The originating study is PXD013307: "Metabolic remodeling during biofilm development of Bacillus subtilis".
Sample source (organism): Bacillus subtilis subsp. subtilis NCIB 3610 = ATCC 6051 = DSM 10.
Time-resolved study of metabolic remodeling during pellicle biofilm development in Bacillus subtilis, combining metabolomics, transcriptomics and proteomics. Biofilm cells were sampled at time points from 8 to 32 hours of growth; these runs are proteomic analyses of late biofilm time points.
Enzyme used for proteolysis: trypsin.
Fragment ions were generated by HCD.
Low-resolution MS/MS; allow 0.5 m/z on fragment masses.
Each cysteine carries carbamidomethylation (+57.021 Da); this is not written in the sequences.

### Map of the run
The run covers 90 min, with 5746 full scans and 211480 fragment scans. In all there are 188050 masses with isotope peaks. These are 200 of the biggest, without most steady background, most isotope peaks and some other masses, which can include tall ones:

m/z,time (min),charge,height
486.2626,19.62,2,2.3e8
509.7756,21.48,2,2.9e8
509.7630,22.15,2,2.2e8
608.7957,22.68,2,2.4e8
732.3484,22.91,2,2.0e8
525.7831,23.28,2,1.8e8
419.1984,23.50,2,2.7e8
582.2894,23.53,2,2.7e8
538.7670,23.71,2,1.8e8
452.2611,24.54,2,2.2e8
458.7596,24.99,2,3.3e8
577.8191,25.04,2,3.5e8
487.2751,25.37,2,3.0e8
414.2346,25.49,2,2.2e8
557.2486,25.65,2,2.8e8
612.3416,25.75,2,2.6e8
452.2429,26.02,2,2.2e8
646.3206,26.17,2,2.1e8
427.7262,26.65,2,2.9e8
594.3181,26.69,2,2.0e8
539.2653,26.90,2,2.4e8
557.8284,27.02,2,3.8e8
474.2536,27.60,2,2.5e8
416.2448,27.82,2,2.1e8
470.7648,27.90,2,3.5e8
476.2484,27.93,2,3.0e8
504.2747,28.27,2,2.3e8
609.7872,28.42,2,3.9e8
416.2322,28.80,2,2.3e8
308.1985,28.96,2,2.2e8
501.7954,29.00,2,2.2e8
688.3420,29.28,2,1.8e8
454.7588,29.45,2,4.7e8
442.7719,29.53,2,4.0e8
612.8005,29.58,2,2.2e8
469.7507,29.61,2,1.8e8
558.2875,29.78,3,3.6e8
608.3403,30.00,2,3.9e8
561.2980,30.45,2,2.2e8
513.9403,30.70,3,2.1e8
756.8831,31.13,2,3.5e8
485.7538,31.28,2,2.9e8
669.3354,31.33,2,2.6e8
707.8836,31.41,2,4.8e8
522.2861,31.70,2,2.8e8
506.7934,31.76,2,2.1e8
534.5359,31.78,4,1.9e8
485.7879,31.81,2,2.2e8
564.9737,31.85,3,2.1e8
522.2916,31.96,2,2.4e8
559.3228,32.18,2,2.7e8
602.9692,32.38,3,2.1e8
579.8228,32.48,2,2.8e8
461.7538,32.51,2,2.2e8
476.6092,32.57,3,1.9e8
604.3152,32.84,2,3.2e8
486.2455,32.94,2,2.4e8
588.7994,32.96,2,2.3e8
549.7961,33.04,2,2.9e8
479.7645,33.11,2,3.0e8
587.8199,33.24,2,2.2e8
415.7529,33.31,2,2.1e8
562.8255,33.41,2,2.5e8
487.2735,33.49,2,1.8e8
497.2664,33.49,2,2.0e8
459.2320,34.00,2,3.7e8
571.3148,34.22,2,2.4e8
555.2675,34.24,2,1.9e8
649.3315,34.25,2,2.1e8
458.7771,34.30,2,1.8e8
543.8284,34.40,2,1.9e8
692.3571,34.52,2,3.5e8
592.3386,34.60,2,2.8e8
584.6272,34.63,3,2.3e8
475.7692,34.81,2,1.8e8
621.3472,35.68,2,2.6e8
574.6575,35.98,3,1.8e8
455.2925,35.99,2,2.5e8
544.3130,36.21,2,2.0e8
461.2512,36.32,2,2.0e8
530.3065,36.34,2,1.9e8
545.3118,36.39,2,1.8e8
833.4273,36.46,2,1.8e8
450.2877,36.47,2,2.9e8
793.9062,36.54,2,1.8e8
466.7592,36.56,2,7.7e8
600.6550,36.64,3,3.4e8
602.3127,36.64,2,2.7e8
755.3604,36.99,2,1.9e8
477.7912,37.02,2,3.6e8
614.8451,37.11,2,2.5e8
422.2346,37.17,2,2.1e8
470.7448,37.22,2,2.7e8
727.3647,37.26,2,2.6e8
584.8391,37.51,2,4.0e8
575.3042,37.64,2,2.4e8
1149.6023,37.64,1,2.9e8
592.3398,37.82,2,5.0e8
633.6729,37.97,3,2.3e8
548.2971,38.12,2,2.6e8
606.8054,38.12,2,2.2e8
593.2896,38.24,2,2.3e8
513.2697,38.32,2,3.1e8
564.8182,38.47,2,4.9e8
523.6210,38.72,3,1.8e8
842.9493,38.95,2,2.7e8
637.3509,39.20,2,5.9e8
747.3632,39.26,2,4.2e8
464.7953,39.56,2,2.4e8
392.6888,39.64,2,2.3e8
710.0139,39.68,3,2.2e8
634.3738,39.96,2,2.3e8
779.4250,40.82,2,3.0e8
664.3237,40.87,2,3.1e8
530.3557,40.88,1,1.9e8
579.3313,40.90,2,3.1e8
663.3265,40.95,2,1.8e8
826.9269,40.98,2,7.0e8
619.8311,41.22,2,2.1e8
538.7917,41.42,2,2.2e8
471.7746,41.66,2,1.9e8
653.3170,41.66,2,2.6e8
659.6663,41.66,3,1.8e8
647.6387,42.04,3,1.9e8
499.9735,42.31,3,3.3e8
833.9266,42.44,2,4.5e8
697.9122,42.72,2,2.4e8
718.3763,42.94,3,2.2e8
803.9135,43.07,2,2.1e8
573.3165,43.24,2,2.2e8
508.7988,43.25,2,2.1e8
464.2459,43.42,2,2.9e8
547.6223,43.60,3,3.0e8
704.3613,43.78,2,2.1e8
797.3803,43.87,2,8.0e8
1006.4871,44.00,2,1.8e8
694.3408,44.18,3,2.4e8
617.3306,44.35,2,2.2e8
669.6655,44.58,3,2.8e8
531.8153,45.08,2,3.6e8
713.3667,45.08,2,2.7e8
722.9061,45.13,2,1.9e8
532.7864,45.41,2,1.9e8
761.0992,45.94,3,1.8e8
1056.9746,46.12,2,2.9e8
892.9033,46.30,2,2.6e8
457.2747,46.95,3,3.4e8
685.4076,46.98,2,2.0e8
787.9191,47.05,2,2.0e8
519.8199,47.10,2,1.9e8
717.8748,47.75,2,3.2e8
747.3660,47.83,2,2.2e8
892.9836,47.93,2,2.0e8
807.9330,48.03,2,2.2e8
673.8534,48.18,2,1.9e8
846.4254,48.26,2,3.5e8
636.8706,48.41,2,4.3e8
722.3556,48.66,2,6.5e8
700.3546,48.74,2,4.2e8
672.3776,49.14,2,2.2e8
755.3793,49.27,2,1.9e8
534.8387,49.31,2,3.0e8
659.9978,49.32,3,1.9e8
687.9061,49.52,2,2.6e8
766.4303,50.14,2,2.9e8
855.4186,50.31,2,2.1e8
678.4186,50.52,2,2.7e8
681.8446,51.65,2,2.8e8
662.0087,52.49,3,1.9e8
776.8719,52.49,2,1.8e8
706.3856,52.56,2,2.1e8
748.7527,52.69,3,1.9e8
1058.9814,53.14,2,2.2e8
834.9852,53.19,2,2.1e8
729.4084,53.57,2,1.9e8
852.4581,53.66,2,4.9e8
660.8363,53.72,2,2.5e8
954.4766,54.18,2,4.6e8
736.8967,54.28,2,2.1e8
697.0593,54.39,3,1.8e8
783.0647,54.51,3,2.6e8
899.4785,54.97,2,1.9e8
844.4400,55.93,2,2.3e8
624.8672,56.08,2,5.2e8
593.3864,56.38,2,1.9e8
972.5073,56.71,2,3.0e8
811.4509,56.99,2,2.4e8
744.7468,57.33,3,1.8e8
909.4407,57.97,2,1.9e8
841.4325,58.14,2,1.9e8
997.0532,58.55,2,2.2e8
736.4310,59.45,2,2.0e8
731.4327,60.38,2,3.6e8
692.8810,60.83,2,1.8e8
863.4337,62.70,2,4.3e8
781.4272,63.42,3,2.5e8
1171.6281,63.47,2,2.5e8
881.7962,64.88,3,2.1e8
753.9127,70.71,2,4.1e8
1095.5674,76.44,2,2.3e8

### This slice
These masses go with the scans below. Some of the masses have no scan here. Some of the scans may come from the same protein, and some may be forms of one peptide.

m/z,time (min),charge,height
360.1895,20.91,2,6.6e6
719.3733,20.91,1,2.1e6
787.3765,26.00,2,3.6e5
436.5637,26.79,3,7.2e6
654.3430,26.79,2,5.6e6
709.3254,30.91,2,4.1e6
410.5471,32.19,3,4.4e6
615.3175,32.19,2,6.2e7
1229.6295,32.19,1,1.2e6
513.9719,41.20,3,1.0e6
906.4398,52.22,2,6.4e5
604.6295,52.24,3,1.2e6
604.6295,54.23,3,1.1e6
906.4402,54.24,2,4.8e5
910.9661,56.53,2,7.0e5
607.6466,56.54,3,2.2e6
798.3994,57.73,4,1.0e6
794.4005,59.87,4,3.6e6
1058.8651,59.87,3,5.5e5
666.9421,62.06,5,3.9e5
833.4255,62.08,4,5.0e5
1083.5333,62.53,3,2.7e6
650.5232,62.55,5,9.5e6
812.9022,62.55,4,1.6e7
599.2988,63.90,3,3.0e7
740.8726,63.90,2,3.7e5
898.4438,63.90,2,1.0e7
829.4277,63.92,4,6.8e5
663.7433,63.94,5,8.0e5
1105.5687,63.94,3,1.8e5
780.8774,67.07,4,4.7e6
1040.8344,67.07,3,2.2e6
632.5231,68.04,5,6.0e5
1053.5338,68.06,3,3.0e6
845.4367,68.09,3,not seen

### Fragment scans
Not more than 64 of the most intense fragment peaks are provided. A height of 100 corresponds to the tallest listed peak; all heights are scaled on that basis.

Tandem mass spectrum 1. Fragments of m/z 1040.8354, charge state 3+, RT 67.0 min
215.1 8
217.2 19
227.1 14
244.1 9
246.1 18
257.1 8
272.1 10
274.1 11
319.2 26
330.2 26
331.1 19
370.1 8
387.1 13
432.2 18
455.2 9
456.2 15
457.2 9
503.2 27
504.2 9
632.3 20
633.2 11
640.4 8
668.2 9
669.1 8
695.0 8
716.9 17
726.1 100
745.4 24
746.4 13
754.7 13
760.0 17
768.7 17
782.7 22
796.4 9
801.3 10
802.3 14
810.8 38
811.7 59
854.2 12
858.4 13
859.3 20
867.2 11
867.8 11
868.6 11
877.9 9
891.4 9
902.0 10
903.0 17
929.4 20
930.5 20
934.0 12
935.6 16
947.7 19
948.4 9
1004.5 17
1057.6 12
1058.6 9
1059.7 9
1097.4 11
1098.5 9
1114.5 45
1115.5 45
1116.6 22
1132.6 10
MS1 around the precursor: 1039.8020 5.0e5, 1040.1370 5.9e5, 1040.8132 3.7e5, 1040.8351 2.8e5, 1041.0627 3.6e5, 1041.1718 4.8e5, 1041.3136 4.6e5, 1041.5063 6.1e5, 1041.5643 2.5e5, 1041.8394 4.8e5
Assignments:
y(3) +GDK	319.2
y(4) +L	432.2
y(5) +A	503.2
y(6) +E	632.3
y(7) +L	745.4
y(9) +AL	929.4
y(10) +Q	1057.6
y(11) +G	1114.5
b(3) +GDV	272.1
b(4) +D	387.1
b(12)++	668.2
b(13)++ +D	726.1
b(15)++ +IG	810.8
a(3) or y(2)-H2O	244.1
y(8) or b(16)-H2O++	858.4
y(5) M+1	504.2
y(6) M+1	633.2
y(7) M+1	746.4
y(10) M+1	1058.6
Sequences that fit:
1) GDVDIDDHHTTEDIGICLGQALLEALGDK (prob. 0.99)

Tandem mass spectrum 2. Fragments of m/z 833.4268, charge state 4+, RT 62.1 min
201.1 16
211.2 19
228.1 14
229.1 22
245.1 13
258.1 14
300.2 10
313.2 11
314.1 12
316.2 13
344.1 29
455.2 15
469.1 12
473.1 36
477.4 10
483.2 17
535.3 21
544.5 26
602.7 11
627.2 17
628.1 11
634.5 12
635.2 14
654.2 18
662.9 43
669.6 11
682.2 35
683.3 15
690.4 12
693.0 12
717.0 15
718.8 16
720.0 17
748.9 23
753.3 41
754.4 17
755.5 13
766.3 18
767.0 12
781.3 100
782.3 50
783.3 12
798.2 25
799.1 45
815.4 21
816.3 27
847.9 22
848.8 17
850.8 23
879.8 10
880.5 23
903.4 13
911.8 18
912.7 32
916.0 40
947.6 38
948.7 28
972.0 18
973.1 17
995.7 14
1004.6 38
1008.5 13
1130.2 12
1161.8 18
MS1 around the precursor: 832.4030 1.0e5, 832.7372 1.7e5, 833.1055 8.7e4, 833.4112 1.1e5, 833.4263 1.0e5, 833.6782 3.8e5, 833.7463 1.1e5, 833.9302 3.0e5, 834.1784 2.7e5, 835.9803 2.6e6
Assignments:
y(6)	798.2
y(12)++	748.9
y(14)++ +VV	847.9
y(15)++ +Q	911.8
y(16)++ +A	947.6
y(20)++	1161.8
b(5)	535.3
b(6) +F	682.2
b(7) +V	781.3
b(11)++	627.2
b(12)++ +A	662.9
b(6) M+1	683.3
b(7) M+1	782.3
Sequences that fit:
1) RYGSAFVPMDEALAQVVIDLSNRPHLEM[+15.9949]R (prob. 0.99)

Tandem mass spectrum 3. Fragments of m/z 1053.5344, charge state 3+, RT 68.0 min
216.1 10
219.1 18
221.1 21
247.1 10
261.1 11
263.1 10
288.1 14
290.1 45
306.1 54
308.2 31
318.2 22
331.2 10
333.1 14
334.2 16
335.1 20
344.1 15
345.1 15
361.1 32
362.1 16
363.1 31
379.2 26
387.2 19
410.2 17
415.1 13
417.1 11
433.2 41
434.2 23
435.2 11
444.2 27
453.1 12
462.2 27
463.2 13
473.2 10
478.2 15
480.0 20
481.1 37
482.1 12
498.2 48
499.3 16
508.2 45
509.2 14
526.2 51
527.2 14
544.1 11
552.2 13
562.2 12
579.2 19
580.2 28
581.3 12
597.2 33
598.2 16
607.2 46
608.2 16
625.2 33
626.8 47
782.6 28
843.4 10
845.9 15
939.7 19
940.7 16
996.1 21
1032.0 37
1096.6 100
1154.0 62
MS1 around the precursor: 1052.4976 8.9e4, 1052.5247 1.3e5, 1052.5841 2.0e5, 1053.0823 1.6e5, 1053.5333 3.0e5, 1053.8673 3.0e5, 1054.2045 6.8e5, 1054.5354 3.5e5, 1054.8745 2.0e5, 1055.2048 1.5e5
Assignments:
y(2) +MR	306.1
y(3) +E	435.2
y(16)++	939.7
y(17)++ +L	996.1
y(18)++ +A	1032.0
y(19)++ +E	1096.6
y(20)++ +D	1154.0
b(2) +YG	221.1
b(3) +S	308.2
b(4) +A	379.2
b(5) +F	526.2
b(6) +V	625.2
y(2)-H2O	288.1
y(3)-H2O	417.1
b(3)-H2O	290.1
b(4)-H2O	361.1
b(5)-H2O	508.2
y(16)+++ or y(10)++	626.8
b(5)-H2O M+1	509.2
b(5) M+1	527.2
Sequences that fit:
1) YGSAFVPMDEALAQVVIDLSNRPHLEMR (prob. 0.99)

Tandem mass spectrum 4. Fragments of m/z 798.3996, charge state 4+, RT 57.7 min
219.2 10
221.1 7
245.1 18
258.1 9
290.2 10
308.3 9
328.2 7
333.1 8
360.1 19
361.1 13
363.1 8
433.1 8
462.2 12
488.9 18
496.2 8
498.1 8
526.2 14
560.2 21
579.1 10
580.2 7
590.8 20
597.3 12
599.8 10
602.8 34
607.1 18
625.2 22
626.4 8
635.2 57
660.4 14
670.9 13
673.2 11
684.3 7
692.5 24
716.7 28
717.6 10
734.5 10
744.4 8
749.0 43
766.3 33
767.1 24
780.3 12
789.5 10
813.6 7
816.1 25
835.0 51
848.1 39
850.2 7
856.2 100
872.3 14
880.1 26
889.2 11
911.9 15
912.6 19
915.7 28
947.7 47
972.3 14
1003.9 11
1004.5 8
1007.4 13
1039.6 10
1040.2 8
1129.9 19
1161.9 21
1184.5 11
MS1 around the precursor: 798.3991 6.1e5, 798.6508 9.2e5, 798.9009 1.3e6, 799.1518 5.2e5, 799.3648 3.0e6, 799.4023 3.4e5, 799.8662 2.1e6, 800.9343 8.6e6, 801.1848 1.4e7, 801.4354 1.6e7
Relative to scan 3, this peptide measures about 31.99 Da heavier. Recurring here: that scan's b(2), b(3), b(5) and b(6).
Assignments:
y(10)++	635.2
y(11)++ +D	692.5
y(15)++	911.9
y(16)++ +A	947.7
y(18)++ +AL	1039.6
y(20)++ +DE	1161.9
y(22)+++ +PM[+15.9949]	856.2
b(2) +YG	221.1
b(3) +S	308.3
b(5) +AF	526.2
b(6) +V	625.2
b(11)	1184.5
b(14)++ +LAQ	749.0
y(3)-H2O	433.1
y(5)-NH3	684.3
y(6)-H2O	780.3
y(22)-H2O+++	850.2
b(3)-H2O	290.2
a(5)	498.1
a(6)	597.3
y(14)++ or b(16)++	848.1
b(6) M+1	626.4
Sequences that fit:
1) YGSAFVPM[+15.9949]DEALAQVVIDLSNRPHLEM[+15.9949]R (prob. 0.90)

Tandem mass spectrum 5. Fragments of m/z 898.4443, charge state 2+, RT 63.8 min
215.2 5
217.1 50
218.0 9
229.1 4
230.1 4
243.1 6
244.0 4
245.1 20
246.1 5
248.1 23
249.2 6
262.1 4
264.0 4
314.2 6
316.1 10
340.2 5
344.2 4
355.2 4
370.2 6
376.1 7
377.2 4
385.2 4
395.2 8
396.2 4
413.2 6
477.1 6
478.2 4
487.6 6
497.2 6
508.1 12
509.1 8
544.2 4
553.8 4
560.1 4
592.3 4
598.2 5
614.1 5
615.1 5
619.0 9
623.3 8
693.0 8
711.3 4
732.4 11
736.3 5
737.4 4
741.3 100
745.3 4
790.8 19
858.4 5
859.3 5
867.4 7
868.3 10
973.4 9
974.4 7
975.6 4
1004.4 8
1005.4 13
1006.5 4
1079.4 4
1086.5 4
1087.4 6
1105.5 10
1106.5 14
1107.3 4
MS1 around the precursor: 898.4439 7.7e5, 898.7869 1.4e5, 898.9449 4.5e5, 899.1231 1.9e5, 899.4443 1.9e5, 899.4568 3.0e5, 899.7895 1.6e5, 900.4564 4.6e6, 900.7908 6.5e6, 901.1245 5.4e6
Assignments:
y(2) +TK	248.1
y(4) +LF	508.1
y(5) +D	623.3
y(6) +L	736.3
y(7) +M	867.4
y(8) +H	1004.4
y(9) +T	1105.5
y(10)++ +M	619.0
y(12)++ +PF	741.3
y(13)++ +V	790.8
b(2) +TD	217.1
b(3) +V	316.1
b(4) +P	413.2
y(2)-H2O	230.1
y(9)-H2O	1087.4
a(4)	385.2
y(3) or b(4)-H2O	395.2
Sequences that fit:
1) TDVPFMTHMLDLFTK (prob. 0.99)

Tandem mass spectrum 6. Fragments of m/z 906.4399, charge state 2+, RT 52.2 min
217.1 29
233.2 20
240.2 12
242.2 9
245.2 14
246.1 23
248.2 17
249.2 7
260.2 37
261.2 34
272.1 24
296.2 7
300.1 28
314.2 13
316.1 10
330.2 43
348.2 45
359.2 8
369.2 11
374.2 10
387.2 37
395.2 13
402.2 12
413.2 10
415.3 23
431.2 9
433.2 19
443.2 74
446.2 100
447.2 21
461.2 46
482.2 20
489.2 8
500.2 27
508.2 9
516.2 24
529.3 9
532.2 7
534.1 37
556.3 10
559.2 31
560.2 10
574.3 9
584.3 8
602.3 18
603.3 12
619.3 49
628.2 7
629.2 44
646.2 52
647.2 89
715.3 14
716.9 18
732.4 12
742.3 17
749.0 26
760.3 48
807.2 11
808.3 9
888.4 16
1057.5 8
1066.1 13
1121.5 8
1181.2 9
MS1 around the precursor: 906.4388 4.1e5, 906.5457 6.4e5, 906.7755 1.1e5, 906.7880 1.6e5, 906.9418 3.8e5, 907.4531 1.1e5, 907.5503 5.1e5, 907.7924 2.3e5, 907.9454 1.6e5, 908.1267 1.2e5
Compared with scan 5, the neutral mass is about 15.99 Da heavier. The peaks in common include scan 5's b(2), b(3), b(4), y(2) and y(4). Moved by the same mass, divided by the ion's charge: scan 5's y(9) to 1121.5, y(12)++ to 749.0.
Assignments:
y(2) +TK	248.2
y(4) +LF	508.2
y(9)	1121.5
y(12)++ +PFM	749.0
b(2) +TD	217.1
b(3) +V	316.1
b(4) +P	413.2
a(5)	532.2
y(3) or b(4)-H2O	395.2
Sequences that fit:
1) TDVPFMTHM[+15.9949]LDLFTK (prob. 0.70)
2) TDVPFM[+15.9949]THMLDLFTK (prob. 0.20)
The doubt is over which residue is modified.

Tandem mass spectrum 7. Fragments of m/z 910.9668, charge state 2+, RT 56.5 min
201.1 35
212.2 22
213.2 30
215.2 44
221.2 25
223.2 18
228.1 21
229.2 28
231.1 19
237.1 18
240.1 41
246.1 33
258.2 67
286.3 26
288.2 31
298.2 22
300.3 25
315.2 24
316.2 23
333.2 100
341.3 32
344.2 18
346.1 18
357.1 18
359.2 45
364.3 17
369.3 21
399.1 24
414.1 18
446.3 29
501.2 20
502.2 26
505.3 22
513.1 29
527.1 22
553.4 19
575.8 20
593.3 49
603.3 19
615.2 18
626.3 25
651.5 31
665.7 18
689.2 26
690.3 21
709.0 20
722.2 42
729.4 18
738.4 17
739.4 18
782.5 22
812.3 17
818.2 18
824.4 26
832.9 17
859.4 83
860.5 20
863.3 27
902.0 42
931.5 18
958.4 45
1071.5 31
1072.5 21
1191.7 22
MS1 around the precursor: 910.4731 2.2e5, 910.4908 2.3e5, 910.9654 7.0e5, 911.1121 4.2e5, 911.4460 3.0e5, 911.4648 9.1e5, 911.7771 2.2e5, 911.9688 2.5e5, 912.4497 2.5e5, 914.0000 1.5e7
Assignments:
y(2) +WK	333.2
y(3) +L	446.3
y(4) +F	593.3
y(5) +E	722.2
y(6) +H	859.4
y(7) +V	958.4
y(8) +L	1071.5
y(10)++ +TE	651.5
y(11)++ +D	709.0
y(12)++ +F	782.5
y(13)++ +T	832.9
b(3) +VGT	258.2
b(8)	863.3
y(2)-H2O	315.2
b(3)-H2O	240.1
b(5)-H2O	502.2
b(6)-H2O	603.3
prec-H2O++	902.0
y(6) M+1	860.5
y(8) M+1	1072.5
Sequences that fit:
1) VGTFDTELVHEFLWK (prob. 0.99)

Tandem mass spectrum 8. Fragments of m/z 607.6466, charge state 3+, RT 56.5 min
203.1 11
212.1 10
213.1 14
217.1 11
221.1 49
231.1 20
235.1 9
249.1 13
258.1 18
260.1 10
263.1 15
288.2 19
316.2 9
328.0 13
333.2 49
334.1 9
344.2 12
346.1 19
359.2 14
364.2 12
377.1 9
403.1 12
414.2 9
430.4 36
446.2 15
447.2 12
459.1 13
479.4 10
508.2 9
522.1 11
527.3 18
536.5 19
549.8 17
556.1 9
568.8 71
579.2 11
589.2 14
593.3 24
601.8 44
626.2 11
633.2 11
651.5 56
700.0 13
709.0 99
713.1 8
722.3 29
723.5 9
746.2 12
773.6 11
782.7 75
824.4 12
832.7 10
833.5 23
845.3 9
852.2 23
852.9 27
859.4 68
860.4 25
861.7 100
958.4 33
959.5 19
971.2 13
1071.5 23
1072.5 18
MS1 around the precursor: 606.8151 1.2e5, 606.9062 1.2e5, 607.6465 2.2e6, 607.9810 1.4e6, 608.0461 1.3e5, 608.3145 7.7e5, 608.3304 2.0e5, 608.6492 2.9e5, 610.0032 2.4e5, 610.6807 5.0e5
The same neutral mass as scan 7, at another charge and at about the same time. The peaks in common include scan 7's y(4), y(5), y(6), y(7), y(8), y(10)++, y(11)++ and y(12)++.
Assignments:
y(2) +WK	333.2
y(3) +L	446.2
y(4) +F	593.3
y(5) +E	722.3
y(6) +H	859.4
y(6)++	430.4
y(7) +V	958.4
y(8) +L	1071.5
y(8)++	536.5
y(10)++ +TE	651.5
y(11)++ +D	709.0
y(12)++ +F	782.7
y(14)++ +GT	861.7
b(3) +VGT	258.1
b(8)-H2O	845.3
prec-H2O+++	601.8
y(5) M+1	723.5
y(6) M+1	860.4
y(7) M+1	959.5
y(8) M+1	1072.5
Sequences that fit:
1) VGTFDTELVHEFLWK (prob. 0.99)

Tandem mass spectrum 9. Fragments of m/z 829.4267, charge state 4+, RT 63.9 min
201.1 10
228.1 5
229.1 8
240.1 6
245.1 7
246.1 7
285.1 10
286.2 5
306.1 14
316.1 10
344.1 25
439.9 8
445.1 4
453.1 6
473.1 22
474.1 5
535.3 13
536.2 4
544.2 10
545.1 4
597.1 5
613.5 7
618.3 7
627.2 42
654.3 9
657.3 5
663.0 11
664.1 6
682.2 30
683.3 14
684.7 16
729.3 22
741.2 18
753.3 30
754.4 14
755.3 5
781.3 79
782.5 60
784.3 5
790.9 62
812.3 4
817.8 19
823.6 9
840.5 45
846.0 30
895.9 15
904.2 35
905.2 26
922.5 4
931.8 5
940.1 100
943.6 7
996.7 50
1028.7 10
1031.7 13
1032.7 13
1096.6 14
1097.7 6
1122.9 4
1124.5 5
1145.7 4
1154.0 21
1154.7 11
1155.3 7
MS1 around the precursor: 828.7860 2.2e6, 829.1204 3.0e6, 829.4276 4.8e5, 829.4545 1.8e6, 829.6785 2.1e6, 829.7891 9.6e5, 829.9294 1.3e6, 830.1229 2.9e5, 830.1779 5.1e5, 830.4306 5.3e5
Compared with scan 2, the neutral mass is about 16.00 Da lighter. The peaks in common include scan 2's b(5), b(6), b(7) and b(12)++. Moved by the same mass, divided by the ion's charge: that scan's y(12)++ to 741.2, y(15)++ to 904.2, y(20)++ to 1154.0.
Assignments:
y(2) +MR	306.1
y(12)++	741.2
y(13)++ +V	790.9
y(15)++ +QV	904.2
y(18)++ +ALA	1031.7
y(20)++ +DE	1154.0
b(5)	535.3
b(6) +F	682.2
b(7) +V	781.3
b(8)++ +P	439.9
b(10) +MD	1124.5
b(12)++ +EA	663.0
b(5) M+1	536.2
b(6) M+1	683.3
Sequences that fit:
1) RYGSAFVPMDEALAQVVIDLSNRPHLEMR (prob. 0.99)

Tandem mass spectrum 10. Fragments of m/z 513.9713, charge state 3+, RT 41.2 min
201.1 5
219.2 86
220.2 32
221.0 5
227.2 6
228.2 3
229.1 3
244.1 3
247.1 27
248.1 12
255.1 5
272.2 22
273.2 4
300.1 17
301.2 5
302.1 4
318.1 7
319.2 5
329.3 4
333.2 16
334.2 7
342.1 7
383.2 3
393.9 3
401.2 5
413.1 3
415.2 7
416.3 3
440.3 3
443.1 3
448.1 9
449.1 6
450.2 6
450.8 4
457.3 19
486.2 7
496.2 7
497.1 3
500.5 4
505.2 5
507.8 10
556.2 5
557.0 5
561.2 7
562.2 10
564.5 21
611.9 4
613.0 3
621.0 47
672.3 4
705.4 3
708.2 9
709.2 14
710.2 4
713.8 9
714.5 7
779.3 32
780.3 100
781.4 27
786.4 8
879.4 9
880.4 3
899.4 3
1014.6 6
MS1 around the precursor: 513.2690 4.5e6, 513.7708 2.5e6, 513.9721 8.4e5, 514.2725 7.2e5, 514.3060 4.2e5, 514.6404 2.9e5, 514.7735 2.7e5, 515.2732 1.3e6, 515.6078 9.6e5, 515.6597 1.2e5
Assignments:
y(4)	457.3
y(6) +SK	672.3
y(7) +N	786.4
y(7)++	393.9
y(8) +I	899.4
y(9) +D	1014.6
y(9)++	507.8
y(10)++ +L	564.5
y(11)++ +I	621.0
y(12)++ +W	713.8
b(2) +IW	300.1
b(3) +I	413.1
a(2)	272.2
Sequences that fit:
1) IWILDINSKPGRK (prob. 0.99)

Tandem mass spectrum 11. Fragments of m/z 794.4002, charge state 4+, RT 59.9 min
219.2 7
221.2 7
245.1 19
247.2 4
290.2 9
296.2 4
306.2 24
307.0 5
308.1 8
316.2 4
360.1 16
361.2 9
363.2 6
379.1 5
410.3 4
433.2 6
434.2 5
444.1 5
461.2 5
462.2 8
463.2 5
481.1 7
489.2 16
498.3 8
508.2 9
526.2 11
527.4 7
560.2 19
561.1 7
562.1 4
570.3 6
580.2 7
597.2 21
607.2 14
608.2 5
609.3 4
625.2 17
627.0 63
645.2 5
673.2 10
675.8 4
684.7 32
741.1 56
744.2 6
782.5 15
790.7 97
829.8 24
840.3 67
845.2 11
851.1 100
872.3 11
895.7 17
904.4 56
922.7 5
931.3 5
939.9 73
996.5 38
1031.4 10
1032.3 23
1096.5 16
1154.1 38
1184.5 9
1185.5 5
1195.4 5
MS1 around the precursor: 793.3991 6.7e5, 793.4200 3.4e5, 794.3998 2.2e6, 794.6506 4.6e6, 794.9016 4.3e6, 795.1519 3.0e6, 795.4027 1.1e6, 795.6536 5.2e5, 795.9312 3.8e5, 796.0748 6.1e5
Against scan 4, this peptide measures about 16.00 Da lighter. The peaks in common include that scan's b(2), b(3), b(5), b(6) and b(11). Moved by the same mass, divided by the ion's charge: scan 4's y(16)++ to 939.9, y(18)++ to 1031.4, y(22)+++ to 851.1.
Assignments:
y(2) +MR	306.2
y(6)	782.5
y(9)++ +SNR	570.3
y(12)++ +IDL	741.1
y(13)++ +V	790.7
y(14)++ +V	840.3
y(16)++ +AQ	939.9
y(17)++ +L	996.5
y(18)++ +A	1031.4
y(22)+++	851.1
b(2) +YG	221.2
b(3) +S	308.1
b(4) +A	379.1
b(5) +F	526.2
b(6) +V	625.2
b(11)	1184.5
b(3)-H2O	290.2
b(5)-H2O	508.2
b(6)-H2O	607.2
a(5)	498.3
y(15)-H2O+++ or a(6)	597.2
y(16)+++ or y(10)++	627.0
y(11)++ or b(13)++	684.7
b(17)++ or y(15)++	904.4
y(19)++ or b(10)-NH3	1096.5
b(6)-H2O M+1	608.2
b(11) M+1	1185.5
Sequences that fit:
1) YGSAFVPM[+15.9949]DEALAQVVIDLSNRPHLEMR (prob. 0.99)

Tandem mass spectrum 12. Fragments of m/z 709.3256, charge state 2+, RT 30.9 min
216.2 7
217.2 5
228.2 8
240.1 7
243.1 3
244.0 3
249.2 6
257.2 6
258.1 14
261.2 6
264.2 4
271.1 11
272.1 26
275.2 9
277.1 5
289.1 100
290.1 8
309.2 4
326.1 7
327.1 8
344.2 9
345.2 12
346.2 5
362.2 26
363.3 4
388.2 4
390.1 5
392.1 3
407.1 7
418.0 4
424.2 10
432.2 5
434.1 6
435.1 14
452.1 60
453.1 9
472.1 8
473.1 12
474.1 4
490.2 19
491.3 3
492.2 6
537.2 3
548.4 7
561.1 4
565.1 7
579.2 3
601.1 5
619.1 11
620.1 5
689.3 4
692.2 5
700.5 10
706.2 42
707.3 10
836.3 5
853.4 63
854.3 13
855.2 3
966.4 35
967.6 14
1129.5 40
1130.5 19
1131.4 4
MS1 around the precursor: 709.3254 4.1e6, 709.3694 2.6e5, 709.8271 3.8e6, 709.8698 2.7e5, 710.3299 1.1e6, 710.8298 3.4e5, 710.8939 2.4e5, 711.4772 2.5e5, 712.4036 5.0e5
Assignments:
y(2) +QK	275.2
y(3) +S	362.2
y(4) +Q	490.2
y(5) +E	619.1
y(6) +S	706.2
y(7) +F	853.4
y(8) +L	966.4
y(9) +Y	1129.5
b(2) +CQ	289.1
b(3) +Y	452.1
y(2)-H2O	257.2
y(2)-NH3	258.1
y(3)-H2O	344.2
y(4)-H2O	472.1
y(4)-NH3	473.1
y(6)-NH3	689.3
y(7)-NH3	836.3
b(2)-H2O	271.1
b(2)-NH3	272.1
b(3)-H2O	434.1
b(3)-NH3	435.1
a(2)	261.2
a(3)	424.2
a(4)	537.2
prec-H2O++	700.5
y(3) M+1	363.3
b(3) M+1	453.1
y(4)-NH3 M+1	474.1
y(4) M+1	491.3
y(5) M+1	620.1
y(6) M+1	707.3
y(7) M+1	854.3
y(8) M+1	967.6
y(9) M+1	1130.5
Sequences that fit:
1) CQYLFSEQSQK (prob. 0.99)

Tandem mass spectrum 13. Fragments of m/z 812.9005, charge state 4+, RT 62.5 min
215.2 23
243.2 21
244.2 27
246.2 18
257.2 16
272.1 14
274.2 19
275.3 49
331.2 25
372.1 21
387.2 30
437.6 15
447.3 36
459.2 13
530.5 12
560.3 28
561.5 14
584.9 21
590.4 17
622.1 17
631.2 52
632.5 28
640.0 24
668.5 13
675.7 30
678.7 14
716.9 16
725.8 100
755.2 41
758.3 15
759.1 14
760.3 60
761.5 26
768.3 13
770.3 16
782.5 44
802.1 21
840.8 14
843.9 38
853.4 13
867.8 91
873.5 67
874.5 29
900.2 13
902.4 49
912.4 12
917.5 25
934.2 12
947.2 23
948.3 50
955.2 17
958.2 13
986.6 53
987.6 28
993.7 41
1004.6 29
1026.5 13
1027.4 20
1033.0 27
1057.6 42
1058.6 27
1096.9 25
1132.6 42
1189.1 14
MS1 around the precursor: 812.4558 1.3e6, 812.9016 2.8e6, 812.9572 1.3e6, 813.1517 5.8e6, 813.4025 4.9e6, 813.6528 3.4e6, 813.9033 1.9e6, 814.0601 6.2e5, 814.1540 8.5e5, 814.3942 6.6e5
Relative to scan 1, the neutral mass is about 128.09 Da heavier. Recurring here: that scan's b(3), b(4), b(12)++ and b(13)++. Moved by the same mass: that scan's y(3) to 447.3 (y(4) here), y(4) to 560.3 (y(5) here), y(5) to 631.2 (y(6) here), y(6) to 760.3 (y(7) here), y(7) to 873.5 (y(8) here).
Assignments:
y(2) +KK	275.3
y(4) +GD	447.3
y(5) +L	560.3
y(6) +A	631.2
y(7) +E	760.3
y(8) +L	873.5
y(9) +L	986.6
y(10) +A	1057.6
y(16)++	843.9
y(17)++ +I	900.2
y(28)+++	1026.5
b(3) +GDV	272.1
b(4) +D	387.2
b(12)++	668.5
b(13)++ +D	725.8
b(14)++ +I	782.5
b(16)++ +GI	867.8
b(17)++ +C	947.2
b(20)++ +LGQ	1096.9
b(21)+++ +A	755.2
y(2)-H2O	257.2
y(8) M+1	874.5
y(9) M+1	987.6
y(10) M+1	1058.6
Sequences that fit:
1) GDVDIDDHHTTEDIGICLGQALLEALGDKK (prob. 0.99)

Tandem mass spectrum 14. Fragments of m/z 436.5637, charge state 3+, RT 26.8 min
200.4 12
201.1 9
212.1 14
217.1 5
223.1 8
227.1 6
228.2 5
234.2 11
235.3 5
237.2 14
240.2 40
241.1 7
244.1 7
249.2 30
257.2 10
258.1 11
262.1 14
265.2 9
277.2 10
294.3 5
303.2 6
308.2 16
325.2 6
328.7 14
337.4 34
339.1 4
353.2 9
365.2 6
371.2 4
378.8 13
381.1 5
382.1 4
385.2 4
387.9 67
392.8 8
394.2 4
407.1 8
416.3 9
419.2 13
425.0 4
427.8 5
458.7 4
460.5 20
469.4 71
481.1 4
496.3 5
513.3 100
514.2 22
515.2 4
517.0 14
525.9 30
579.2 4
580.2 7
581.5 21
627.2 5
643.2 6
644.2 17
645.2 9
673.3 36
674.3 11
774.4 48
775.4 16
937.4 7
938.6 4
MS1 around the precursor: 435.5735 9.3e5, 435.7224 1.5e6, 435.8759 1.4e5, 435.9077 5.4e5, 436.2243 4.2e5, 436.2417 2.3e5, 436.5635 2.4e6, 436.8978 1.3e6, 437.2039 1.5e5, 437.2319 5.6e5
Assignments:
y(2) +KR	303.2
y(3) +L	416.3
y(4) +P	513.3
y(4)++	257.2
y(5) +C	673.3
y(5)++	337.4
y(6) +T	774.4
y(6)++	387.9
y(7) +Y	937.4
y(7)++	469.4
y(8)++ +L	525.9
b(2) +EQ	258.1
b(3) +L	371.2
y(4)-NH3	496.3
b(2)-H2O	240.2
b(3)-H2O	353.2
y(4) M+1	514.2
y(5) M+1	674.3
y(6) M+1	775.4
y(7) M+1	938.6
Sequences that fit:
1) EQLYTCPLKR (prob. 0.99)

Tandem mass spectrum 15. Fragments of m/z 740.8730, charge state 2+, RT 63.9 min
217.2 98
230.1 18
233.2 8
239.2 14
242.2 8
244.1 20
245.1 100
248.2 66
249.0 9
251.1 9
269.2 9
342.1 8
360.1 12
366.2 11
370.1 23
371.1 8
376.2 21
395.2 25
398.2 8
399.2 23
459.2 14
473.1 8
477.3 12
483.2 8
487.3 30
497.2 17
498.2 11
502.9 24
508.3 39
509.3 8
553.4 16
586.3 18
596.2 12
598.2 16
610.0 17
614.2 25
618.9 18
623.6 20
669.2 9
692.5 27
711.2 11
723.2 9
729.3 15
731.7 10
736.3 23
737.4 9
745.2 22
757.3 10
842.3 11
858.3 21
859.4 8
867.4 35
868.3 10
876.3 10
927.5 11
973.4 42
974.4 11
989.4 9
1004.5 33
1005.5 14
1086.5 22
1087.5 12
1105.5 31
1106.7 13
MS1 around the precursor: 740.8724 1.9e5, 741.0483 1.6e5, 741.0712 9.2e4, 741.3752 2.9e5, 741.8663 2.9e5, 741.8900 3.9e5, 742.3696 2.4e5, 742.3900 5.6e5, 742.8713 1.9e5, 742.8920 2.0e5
Against scan 5, the neutral mass is about 315.14 Da lighter. The two peak together, so the shorter may have broken off the longer in the ion source. Recurring here: that scan's y(2), y(4), y(6), y(7), y(8), y(9) and y(10)++.
Assignments:
y(2) +TK	248.2
y(3) +F	395.2
y(4) +L	508.3
y(6) +LD	736.3
y(7) +M	867.4
y(8) +H	1004.5
y(8)++	502.9
y(9) +T	1105.5
y(9)++	553.4
y(10)++ +M	618.9
y(11)++ +F	692.5
b(2) +PF	245.1
b(3) +M	376.2
b(4) +T	477.3
b(5) +H	614.2
b(7) +ML	858.3
b(8) +D	973.4
b(9) +L	1086.5
y(2)-H2O	230.1
b(4)-H2O	459.2
b(5)-H2O	596.2
a(2)	217.2
a(5)	586.3
prec-H2O++	731.7
y(4) M+1	509.3
y(6) M+1	737.4
b(7) M+1	859.4
y(7) M+1	868.3
b(8) M+1	974.4
y(8) M+1	1005.5
y(9) M+1	1106.7
Sequences that fit:
1) PFMTHMLDLFTK (prob. 0.99)

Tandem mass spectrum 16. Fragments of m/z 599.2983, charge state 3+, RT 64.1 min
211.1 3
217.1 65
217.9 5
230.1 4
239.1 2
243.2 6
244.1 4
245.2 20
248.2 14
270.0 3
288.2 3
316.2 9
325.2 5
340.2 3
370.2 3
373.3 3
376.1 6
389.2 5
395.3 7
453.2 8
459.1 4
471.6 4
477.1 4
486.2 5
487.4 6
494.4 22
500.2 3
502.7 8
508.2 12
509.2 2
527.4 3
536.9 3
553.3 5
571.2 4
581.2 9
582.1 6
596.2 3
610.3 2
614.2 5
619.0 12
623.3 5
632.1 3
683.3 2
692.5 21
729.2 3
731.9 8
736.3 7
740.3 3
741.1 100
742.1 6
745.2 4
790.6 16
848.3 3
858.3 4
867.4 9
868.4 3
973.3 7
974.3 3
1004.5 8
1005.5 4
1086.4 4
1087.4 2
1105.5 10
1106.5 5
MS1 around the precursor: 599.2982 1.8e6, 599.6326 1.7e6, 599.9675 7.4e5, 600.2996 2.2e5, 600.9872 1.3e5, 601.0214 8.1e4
Same neutral mass as scan 5, in a different charge state and at about the same time. Shared peaks include scan 5's y(5), y(6), y(7), y(8), y(9), y(10)++, y(12)++ and y(13)++.
Assignments:
y(2) +TK	248.2
y(4) +LF	508.2
y(5) +D	623.3
y(6) +L	736.3
y(7) +M	867.4
y(8) +H	1004.5
y(8)++	502.7
y(9) +T	1105.5
y(9)++	553.3
y(10)++ +M	619.0
y(12)++ +PF	741.1
y(13)++ +V	790.6
b(2) +TD	217.1
b(3) +V	316.2
y(2)-H2O	230.1
y(12)-H2O++	731.9
a(3)	288.2
y(12)+++ or y(8)-NH3++	494.4
y(11)++ or b(12)-H2O++	692.5
y(4) M+1	509.2
y(7) M+1	868.4
y(8) M+1	1005.5
y(9) M+1	1106.5
Sequences that fit:
1) TDVPFMTHMLDLFTK (prob. 0.99)

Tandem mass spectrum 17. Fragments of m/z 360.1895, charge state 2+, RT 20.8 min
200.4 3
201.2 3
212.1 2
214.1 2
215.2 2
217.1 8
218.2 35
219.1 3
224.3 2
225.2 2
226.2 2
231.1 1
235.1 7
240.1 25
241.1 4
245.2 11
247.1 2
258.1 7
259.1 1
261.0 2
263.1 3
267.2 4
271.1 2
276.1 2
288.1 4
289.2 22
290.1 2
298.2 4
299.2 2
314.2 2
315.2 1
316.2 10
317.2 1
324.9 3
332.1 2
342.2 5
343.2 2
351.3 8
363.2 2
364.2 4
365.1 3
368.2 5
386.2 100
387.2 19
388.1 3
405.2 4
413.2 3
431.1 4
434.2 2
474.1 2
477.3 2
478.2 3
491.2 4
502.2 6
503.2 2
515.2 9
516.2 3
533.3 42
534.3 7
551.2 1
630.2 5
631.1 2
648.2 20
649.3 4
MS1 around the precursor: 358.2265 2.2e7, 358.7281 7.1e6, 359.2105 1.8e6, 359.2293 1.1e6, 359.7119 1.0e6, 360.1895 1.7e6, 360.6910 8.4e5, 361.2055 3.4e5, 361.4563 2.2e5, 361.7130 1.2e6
Assignments:
y(2) +AK	218.2
y(3) +A	289.2
y(4) +P	386.2
y(5) +F	533.3
y(6) +D	648.2
b(4)	431.1
b(5) +A	502.2
y(5)-H2O	515.2
b(3)-H2O	316.2
b(4)-H2O	413.2
y(4) M+1	387.2
b(5) M+1	503.2
y(5) M+1	534.3
y(6) M+1	649.3
Sequences that fit:
1) ADFPAAK (prob. 0.98)

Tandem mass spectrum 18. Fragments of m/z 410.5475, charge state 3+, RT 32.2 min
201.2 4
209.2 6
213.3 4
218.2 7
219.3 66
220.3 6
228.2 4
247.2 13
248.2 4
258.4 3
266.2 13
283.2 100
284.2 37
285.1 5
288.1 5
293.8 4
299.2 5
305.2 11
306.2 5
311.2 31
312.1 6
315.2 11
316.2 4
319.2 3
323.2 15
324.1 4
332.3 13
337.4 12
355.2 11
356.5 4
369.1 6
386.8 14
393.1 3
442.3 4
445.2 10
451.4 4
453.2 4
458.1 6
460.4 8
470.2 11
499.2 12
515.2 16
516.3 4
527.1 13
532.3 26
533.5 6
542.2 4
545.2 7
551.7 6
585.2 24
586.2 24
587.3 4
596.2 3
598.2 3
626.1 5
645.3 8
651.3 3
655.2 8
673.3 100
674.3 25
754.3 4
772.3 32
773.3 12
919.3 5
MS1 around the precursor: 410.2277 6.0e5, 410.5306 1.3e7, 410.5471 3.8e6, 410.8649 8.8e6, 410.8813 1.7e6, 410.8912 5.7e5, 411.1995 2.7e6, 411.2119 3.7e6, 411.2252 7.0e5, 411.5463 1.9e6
Assignments:
y(2) +AK	218.2
y(3) +N	332.3
y(4) +I	445.2
y(5) +S	532.3
y(6) +L	645.3
b(4)	470.2
b(5) +D	585.2
b(7)++ +LS	393.1
y(3)-NH3	315.2
b(4)-NH3	453.2
b(3) or y(6)++	323.2
y(5) M+1	533.5
Sequences that fit:
1) HGQFDLSINAK (prob. 0.99)

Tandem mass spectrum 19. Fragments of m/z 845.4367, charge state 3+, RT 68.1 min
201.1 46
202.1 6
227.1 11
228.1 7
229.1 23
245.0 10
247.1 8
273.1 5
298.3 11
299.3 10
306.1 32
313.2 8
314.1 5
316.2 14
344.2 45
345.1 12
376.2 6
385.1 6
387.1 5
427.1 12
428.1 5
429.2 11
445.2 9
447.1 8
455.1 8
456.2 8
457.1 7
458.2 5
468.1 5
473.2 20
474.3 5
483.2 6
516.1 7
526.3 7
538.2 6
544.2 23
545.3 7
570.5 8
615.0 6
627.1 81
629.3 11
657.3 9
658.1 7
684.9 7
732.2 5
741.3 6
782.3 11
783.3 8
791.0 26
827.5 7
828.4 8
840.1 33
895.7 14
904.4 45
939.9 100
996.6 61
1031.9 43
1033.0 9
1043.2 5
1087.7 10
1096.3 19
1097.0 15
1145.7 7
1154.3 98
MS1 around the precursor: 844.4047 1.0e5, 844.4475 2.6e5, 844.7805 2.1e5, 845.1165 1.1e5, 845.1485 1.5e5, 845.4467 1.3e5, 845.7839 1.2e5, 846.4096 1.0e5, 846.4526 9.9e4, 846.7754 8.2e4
Compared with scan 3, this peptide measures about 624.29 Da lighter. Recurring here: scan 3's y(2), y(16)++, y(18)++ and y(19)++.
Assignments:
y(2) +MR	306.1
y(6)	782.3
y(9)++ +SNR	570.5
y(14)++	840.1
y(15)++ +Q	904.4
y(16)++ +A	939.9
y(18)++ +AL	1031.9
y(19)++ +E	1096.3
b(2) +PM	229.1
b(3) +D	344.2
b(4) +E	473.2
b(5) +A	544.2
b(6) +L	657.3
b(4)-H2O	455.1
b(5)-H2O	526.3
a(2)	201.1
a(3)	316.2
a(4)	445.2
a(6)	629.3
y(10)++ or y(16)+++	627.1
b(4) M+1	474.3
b(5) M+1	545.3
Sequences that fit:
1) PMDEALAQVVIDLSNRPHLEMR (prob. 0.99)

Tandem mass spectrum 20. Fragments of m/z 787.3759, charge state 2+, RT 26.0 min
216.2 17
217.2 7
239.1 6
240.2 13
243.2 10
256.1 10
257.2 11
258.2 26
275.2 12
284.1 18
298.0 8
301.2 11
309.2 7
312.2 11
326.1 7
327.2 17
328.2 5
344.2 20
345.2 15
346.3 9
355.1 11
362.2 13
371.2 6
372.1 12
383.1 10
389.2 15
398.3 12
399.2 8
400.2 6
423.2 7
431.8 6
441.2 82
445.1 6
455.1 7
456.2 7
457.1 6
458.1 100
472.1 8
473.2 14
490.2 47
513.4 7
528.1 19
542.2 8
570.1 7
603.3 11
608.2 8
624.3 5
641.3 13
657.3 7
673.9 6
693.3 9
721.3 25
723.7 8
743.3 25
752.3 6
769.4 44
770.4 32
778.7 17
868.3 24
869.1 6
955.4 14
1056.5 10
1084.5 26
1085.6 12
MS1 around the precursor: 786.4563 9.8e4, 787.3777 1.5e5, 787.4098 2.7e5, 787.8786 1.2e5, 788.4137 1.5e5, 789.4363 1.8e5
Relative to scan 12, this peptide measures about 156.10 Da heavier. The peaks in common include scan 12's y(2), y(3) and y(4). Moved by the same mass: that scan's b(2) to 445.1 (b(3) here), b(3) to 608.2 (b(4) here).
Assignments:
y(2) +QK	275.2
y(3) +S	362.2
y(4) +Q	490.2
b(3) +RCQ	445.1
b(4) +Y	608.2
b(5) +L	721.3
b(6) +F	868.3
b(7) +S	955.4
b(8) +E	1084.5
y(2)-H2O	257.2
y(3)-H2O	344.2
y(4)-NH3	473.2
a(5)	693.3
a(8)	1056.5
b(6) M+1	869.1
b(8) M+1	1085.6
Sequences that fit:
1) RCQYLFSEQSQK (prob. 0.99)

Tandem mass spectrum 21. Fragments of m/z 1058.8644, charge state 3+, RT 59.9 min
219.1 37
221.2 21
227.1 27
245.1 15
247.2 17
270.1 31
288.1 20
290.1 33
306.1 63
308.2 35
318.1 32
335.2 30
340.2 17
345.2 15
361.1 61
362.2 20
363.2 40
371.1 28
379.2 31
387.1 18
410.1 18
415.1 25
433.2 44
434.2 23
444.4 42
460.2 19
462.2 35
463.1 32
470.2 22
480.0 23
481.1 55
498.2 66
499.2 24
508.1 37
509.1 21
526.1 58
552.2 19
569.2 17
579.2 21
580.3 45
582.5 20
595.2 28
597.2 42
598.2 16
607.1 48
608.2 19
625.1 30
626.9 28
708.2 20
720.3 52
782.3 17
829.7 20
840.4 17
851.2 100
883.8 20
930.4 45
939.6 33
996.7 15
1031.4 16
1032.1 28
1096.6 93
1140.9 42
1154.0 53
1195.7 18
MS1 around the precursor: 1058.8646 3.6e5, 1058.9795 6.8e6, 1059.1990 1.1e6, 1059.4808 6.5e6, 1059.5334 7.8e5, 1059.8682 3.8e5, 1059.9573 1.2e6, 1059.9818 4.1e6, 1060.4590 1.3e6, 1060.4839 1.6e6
Same neutral mass as scan 11, at another charge and at about the same time. Recurring here: scan 11's b(4), b(5), b(6), y(2), y(6), y(14)++, y(16)++ and y(18)++.
Assignments:
y(2) +MR	306.1
y(6)	782.3
y(14)++	840.4
y(16)++ +AQ	939.6
y(18)++ +AL	1031.4
y(20)++ +DE	1154.0
b(2) +YG	221.2
b(3) +S	308.2
b(4) +A	379.2
b(5) +F	526.1
b(6) +V	625.1
y(2)-H2O	288.1
b(4)-H2O	361.1
y(16)+++ or y(10)++	626.9
b(4)-H2O M+1	362.2
Sequences that fit:
1) YGSAFVPM[+15.9949]DEALAQVVIDLSNRPHLEMR (prob. 0.90)

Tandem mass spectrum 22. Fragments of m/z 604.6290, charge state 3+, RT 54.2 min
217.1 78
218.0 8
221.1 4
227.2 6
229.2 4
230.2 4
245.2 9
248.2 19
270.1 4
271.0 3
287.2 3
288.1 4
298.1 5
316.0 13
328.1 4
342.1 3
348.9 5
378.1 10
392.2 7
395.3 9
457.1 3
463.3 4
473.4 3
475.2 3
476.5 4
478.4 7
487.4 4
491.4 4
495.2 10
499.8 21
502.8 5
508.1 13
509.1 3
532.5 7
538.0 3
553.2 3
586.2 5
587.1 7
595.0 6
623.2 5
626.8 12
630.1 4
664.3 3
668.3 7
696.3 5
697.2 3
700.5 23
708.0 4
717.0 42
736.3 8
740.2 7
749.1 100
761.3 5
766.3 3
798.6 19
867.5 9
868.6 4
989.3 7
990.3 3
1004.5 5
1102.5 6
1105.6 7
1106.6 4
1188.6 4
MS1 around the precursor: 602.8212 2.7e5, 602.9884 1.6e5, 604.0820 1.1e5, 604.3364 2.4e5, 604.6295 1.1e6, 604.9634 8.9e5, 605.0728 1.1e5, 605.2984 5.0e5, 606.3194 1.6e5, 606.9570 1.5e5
Against scan 5, the neutral mass is about 15.99 Da heavier. The peaks in common include scan 5's b(3), y(2), y(4), y(5), y(6), y(7), y(8) and y(9). Shifted by that mass, divided by the ion's charge: scan 5's y(10)++ to 626.8, y(12)++ to 749.1, y(13)++ to 798.6.
Assignments:
y(2) +TK	248.2
y(3) +F	395.3
y(4) +L	508.1
y(5) +D	623.2
y(6) +L	736.3
y(7) +M	867.5
y(8) +H	1004.5
y(8)++	502.8
y(9) +T	1105.6
y(10)++ +M[+15.9949]	626.8
y(12)++ +PF	749.1
y(12)+++	499.8
y(13)++ +V	798.6
b(2) +TD	217.1
b(3) +V	316.0
b(8)++	473.4
y(2)-H2O	230.2
y(3)-NH3	378.1
b(3)-H2O	298.1
a(3)	288.1
y(11)++ or b(12)-H2O++	700.5
y(4) M+1	509.1
y(7) M+1	868.6
y(9) M+1	1106.6
Sequences that fit:
1) TDVPFM[+15.9949]THMLDLFTK (prob. 0.99)

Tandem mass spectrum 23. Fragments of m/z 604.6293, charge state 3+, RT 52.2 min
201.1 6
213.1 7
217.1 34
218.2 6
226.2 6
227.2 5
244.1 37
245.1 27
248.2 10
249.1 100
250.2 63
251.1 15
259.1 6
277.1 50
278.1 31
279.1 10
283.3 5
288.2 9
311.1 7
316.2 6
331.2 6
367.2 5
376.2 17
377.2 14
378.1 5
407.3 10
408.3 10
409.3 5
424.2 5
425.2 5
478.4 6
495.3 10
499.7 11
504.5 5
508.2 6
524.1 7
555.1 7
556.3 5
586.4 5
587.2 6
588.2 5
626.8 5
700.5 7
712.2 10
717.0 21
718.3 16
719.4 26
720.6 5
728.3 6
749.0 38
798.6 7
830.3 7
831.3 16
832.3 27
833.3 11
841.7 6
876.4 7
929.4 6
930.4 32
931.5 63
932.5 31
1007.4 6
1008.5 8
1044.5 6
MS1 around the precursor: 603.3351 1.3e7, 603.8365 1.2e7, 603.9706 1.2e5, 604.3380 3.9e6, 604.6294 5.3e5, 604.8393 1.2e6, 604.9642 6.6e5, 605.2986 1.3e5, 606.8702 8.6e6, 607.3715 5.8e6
The same precursor as scan 22, but 2 min earlier. A modification may sit on another residue here, which would move the fragments between the two sites. Shared peaks include scan 22's b(2), b(3), y(2), y(4), y(10)++, y(12)++, y(12)+++ and y(13)++.
Assignments:
y(2) +TK	248.2
y(4) +LF	508.2
y(10)++	626.8
y(12)++ +PF	749.0
y(12)+++	499.7
y(13)++ +V	798.6
b(2) +TD	217.1
b(3) +V	316.2
b(8)	929.4
y(6)-H2O	718.3
y(6)-NH3	719.4
a(3)	288.2
y(6)-NH3 M+1	720.6
Sequences that fit:
1) TDVPFMTHM[+15.9949]LDLFTK (prob. 0.80)
2) TDVPFM[+15.9949]THMLDLFTK (prob. 0.20)
The doubt is over which residue is modified.

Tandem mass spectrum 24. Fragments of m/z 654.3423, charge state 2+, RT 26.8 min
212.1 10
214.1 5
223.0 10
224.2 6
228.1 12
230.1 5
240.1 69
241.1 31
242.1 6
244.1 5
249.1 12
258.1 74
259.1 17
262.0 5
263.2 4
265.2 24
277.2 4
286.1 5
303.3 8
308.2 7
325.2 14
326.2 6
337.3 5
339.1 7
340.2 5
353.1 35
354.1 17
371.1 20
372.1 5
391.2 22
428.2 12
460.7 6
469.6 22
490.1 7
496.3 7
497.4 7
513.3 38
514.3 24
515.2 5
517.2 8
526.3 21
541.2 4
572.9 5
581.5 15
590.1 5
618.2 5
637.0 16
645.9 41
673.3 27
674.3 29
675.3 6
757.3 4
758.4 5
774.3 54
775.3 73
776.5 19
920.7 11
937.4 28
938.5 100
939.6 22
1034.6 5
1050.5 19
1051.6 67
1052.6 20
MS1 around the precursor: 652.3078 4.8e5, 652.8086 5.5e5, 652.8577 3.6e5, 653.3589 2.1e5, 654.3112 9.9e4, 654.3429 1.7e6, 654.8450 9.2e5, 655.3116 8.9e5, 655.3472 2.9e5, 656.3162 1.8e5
Same neutral mass as scan 14, in a different charge state and at about the same time. The peaks in common include scan 14's b(2), b(3), y(4), y(5), y(6), y(7) and y(7)++.
Assignments:
y(4)	513.3
y(5) +C	673.3
y(6) +T	774.3
y(7) +Y	937.4
y(7)++	469.6
y(8) +L	1050.5
b(2) +EQ	258.1
b(3) +L	371.1
y(2)-NH3	286.1
y(4)-NH3	496.3
y(6)-NH3	757.3
b(3)-H2O	353.1
b(4)-NH3	517.2
b(5)-NH3	618.2
a(2)	230.1
b(3) M+1	372.1
Sequences that fit:
1) EQLYTCPLKR (prob. 0.99)

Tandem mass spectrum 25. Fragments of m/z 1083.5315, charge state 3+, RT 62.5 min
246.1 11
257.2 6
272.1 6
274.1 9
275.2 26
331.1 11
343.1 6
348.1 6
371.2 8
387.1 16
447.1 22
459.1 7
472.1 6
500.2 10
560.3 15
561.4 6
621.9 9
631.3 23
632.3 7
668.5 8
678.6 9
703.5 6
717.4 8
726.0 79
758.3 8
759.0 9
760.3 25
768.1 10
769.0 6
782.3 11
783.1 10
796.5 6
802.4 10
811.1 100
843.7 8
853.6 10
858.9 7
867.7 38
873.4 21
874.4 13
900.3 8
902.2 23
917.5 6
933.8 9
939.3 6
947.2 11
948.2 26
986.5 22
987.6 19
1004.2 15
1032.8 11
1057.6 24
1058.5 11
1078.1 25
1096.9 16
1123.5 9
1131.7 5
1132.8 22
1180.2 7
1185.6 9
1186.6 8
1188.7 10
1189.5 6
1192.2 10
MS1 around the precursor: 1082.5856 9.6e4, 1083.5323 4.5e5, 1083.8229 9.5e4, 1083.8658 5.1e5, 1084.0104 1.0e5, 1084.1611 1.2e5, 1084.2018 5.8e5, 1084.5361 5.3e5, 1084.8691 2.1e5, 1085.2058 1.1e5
The same neutral mass as scan 13, in a different charge state and at about the same time. Shared peaks include that scan's y(4), y(5), y(6), y(7), y(8), y(9), y(10) and y(16)++.
Assignments:
y(2) +KK	275.2
y(4) +GD	447.1
y(5) +L	560.3
y(6) +A	631.3
y(7) +E	760.3
y(8) +L	873.4
y(9) +L	986.5
y(10) +A	1057.6
y(11) +Q	1185.6
y(12)++ +G	621.9
y(13)++ +L	678.6
y(14)++ +C	758.3
y(16)++ +GI	843.7
b(3) +GDV	272.1
b(4) +D	387.1
b(5) +I	500.2
b(13)++	726.0
b(14)++ +I	782.3
b(15)++ +G	811.1
b(16)++ +I	867.7
b(17)++ +C	947.2
b(19)++ +LG	1032.8
b(20)++ +Q	1096.9
b(22)++ +AL	1188.7
y(2)-H2O	257.2
b(9) or b(18)++	1004.2
y(5) M+1	561.4
y(6) M+1	632.3
y(8) M+1	874.4
y(10) M+1	1058.5
y(11) M+1	1186.6
Sequences that fit:
1) GDVDIDDHHTTEDIGICLGQALLEALGDKK (prob. 0.99)

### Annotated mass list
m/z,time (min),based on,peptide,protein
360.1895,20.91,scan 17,ADFPAAK,hisB
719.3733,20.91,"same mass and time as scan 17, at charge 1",ADFPAAK,hisB
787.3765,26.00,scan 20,RCQYLFSEQSQK,yheC
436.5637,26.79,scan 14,EQLYTCPLKR,yheC
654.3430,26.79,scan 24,EQLYTCPLKR,yheC
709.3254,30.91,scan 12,CQYLFSEQSQK,yheC
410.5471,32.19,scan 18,HGQFDLSINAK,hisB
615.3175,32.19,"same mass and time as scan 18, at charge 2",HGQFDLSINAK,hisB
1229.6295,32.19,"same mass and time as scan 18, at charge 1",HGQFDLSINAK,hisB
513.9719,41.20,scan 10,IWILDINSKPGRK,yheC
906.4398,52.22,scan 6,TDVPFMTHM[+15.9949]LDLFTK (site uncertain),hisB
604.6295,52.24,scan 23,TDVPFMTHM[+15.9949]LDLFTK (site uncertain),hisB
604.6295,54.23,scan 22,TDVPFM[+15.9949]THMLDLFTK,hisB
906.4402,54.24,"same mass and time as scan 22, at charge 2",TDVPFM[+15.9949]THMLDLFTK,hisB
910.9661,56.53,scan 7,VGTFDTELVHEFLWK,hisB
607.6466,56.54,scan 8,VGTFDTELVHEFLWK,hisB
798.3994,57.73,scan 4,YGSAFVPM[+15.9949]DEALAQVVIDLSNRPHLEM[+15.9949]R,hisB
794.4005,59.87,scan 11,YGSAFVPM[+15.9949]DEALAQVVIDLSNRPHLEMR,hisB
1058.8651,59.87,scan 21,YGSAFVPM[+15.9949]DEALAQVVIDLSNRPHLEMR,hisB
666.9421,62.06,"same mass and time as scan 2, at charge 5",RYGSAFVPMDEALAQVVIDLSNRPHLEM[+15.9949]R,hisB
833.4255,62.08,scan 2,RYGSAFVPMDEALAQVVIDLSNRPHLEM[+15.9949]R,hisB
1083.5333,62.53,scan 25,GDVDIDDHHTTEDIGICLGQALLEALGDKK,hisB
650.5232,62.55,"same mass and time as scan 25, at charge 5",GDVDIDDHHTTEDIGICLGQALLEALGDKK,hisB
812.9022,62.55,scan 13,GDVDIDDHHTTEDIGICLGQALLEALGDKK,hisB
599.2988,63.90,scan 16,TDVPFMTHMLDLFTK,hisB
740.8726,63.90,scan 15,PFMTHMLDLFTK,hisB
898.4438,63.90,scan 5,TDVPFMTHMLDLFTK,hisB
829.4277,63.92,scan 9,RYGSAFVPMDEALAQVVIDLSNRPHLEMR,hisB
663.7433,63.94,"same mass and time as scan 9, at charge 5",RYGSAFVPMDEALAQVVIDLSNRPHLEMR,hisB
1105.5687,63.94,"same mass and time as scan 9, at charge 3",RYGSAFVPMDEALAQVVIDLSNRPHLEMR,hisB
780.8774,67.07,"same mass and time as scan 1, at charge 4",GDVDIDDHHTTEDIGICLGQALLEALGDK,hisB
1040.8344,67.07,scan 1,GDVDIDDHHTTEDIGICLGQALLEALGDK,hisB
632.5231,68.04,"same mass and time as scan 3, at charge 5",YGSAFVPMDEALAQVVIDLSNRPHLEMR,hisB
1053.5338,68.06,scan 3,YGSAFVPMDEALAQVVIDLSNRPHLEMR,hisB
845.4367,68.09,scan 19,PMDEALAQVVIDLSNRPHLEMR,hisB

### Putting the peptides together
- Scans 1, 2, 3, 4, 5, 6, 7, 8, 9, 11, 13, 15, 16, 17, 18, 19, 21, 22, 23 and 25: 10 peptides of Imidazoleglycerol-phosphate dehydratase (hisB, O34683). These scans cover residues 31-86 and 90-140 of its 194 residues.
- Scans 10, 12, 14, 20 and 24: 4 peptides of Endospore coat-associated protein YheC (yheC, O07544). These scans cover residues 313-325 and 336-356 of its 363 residues.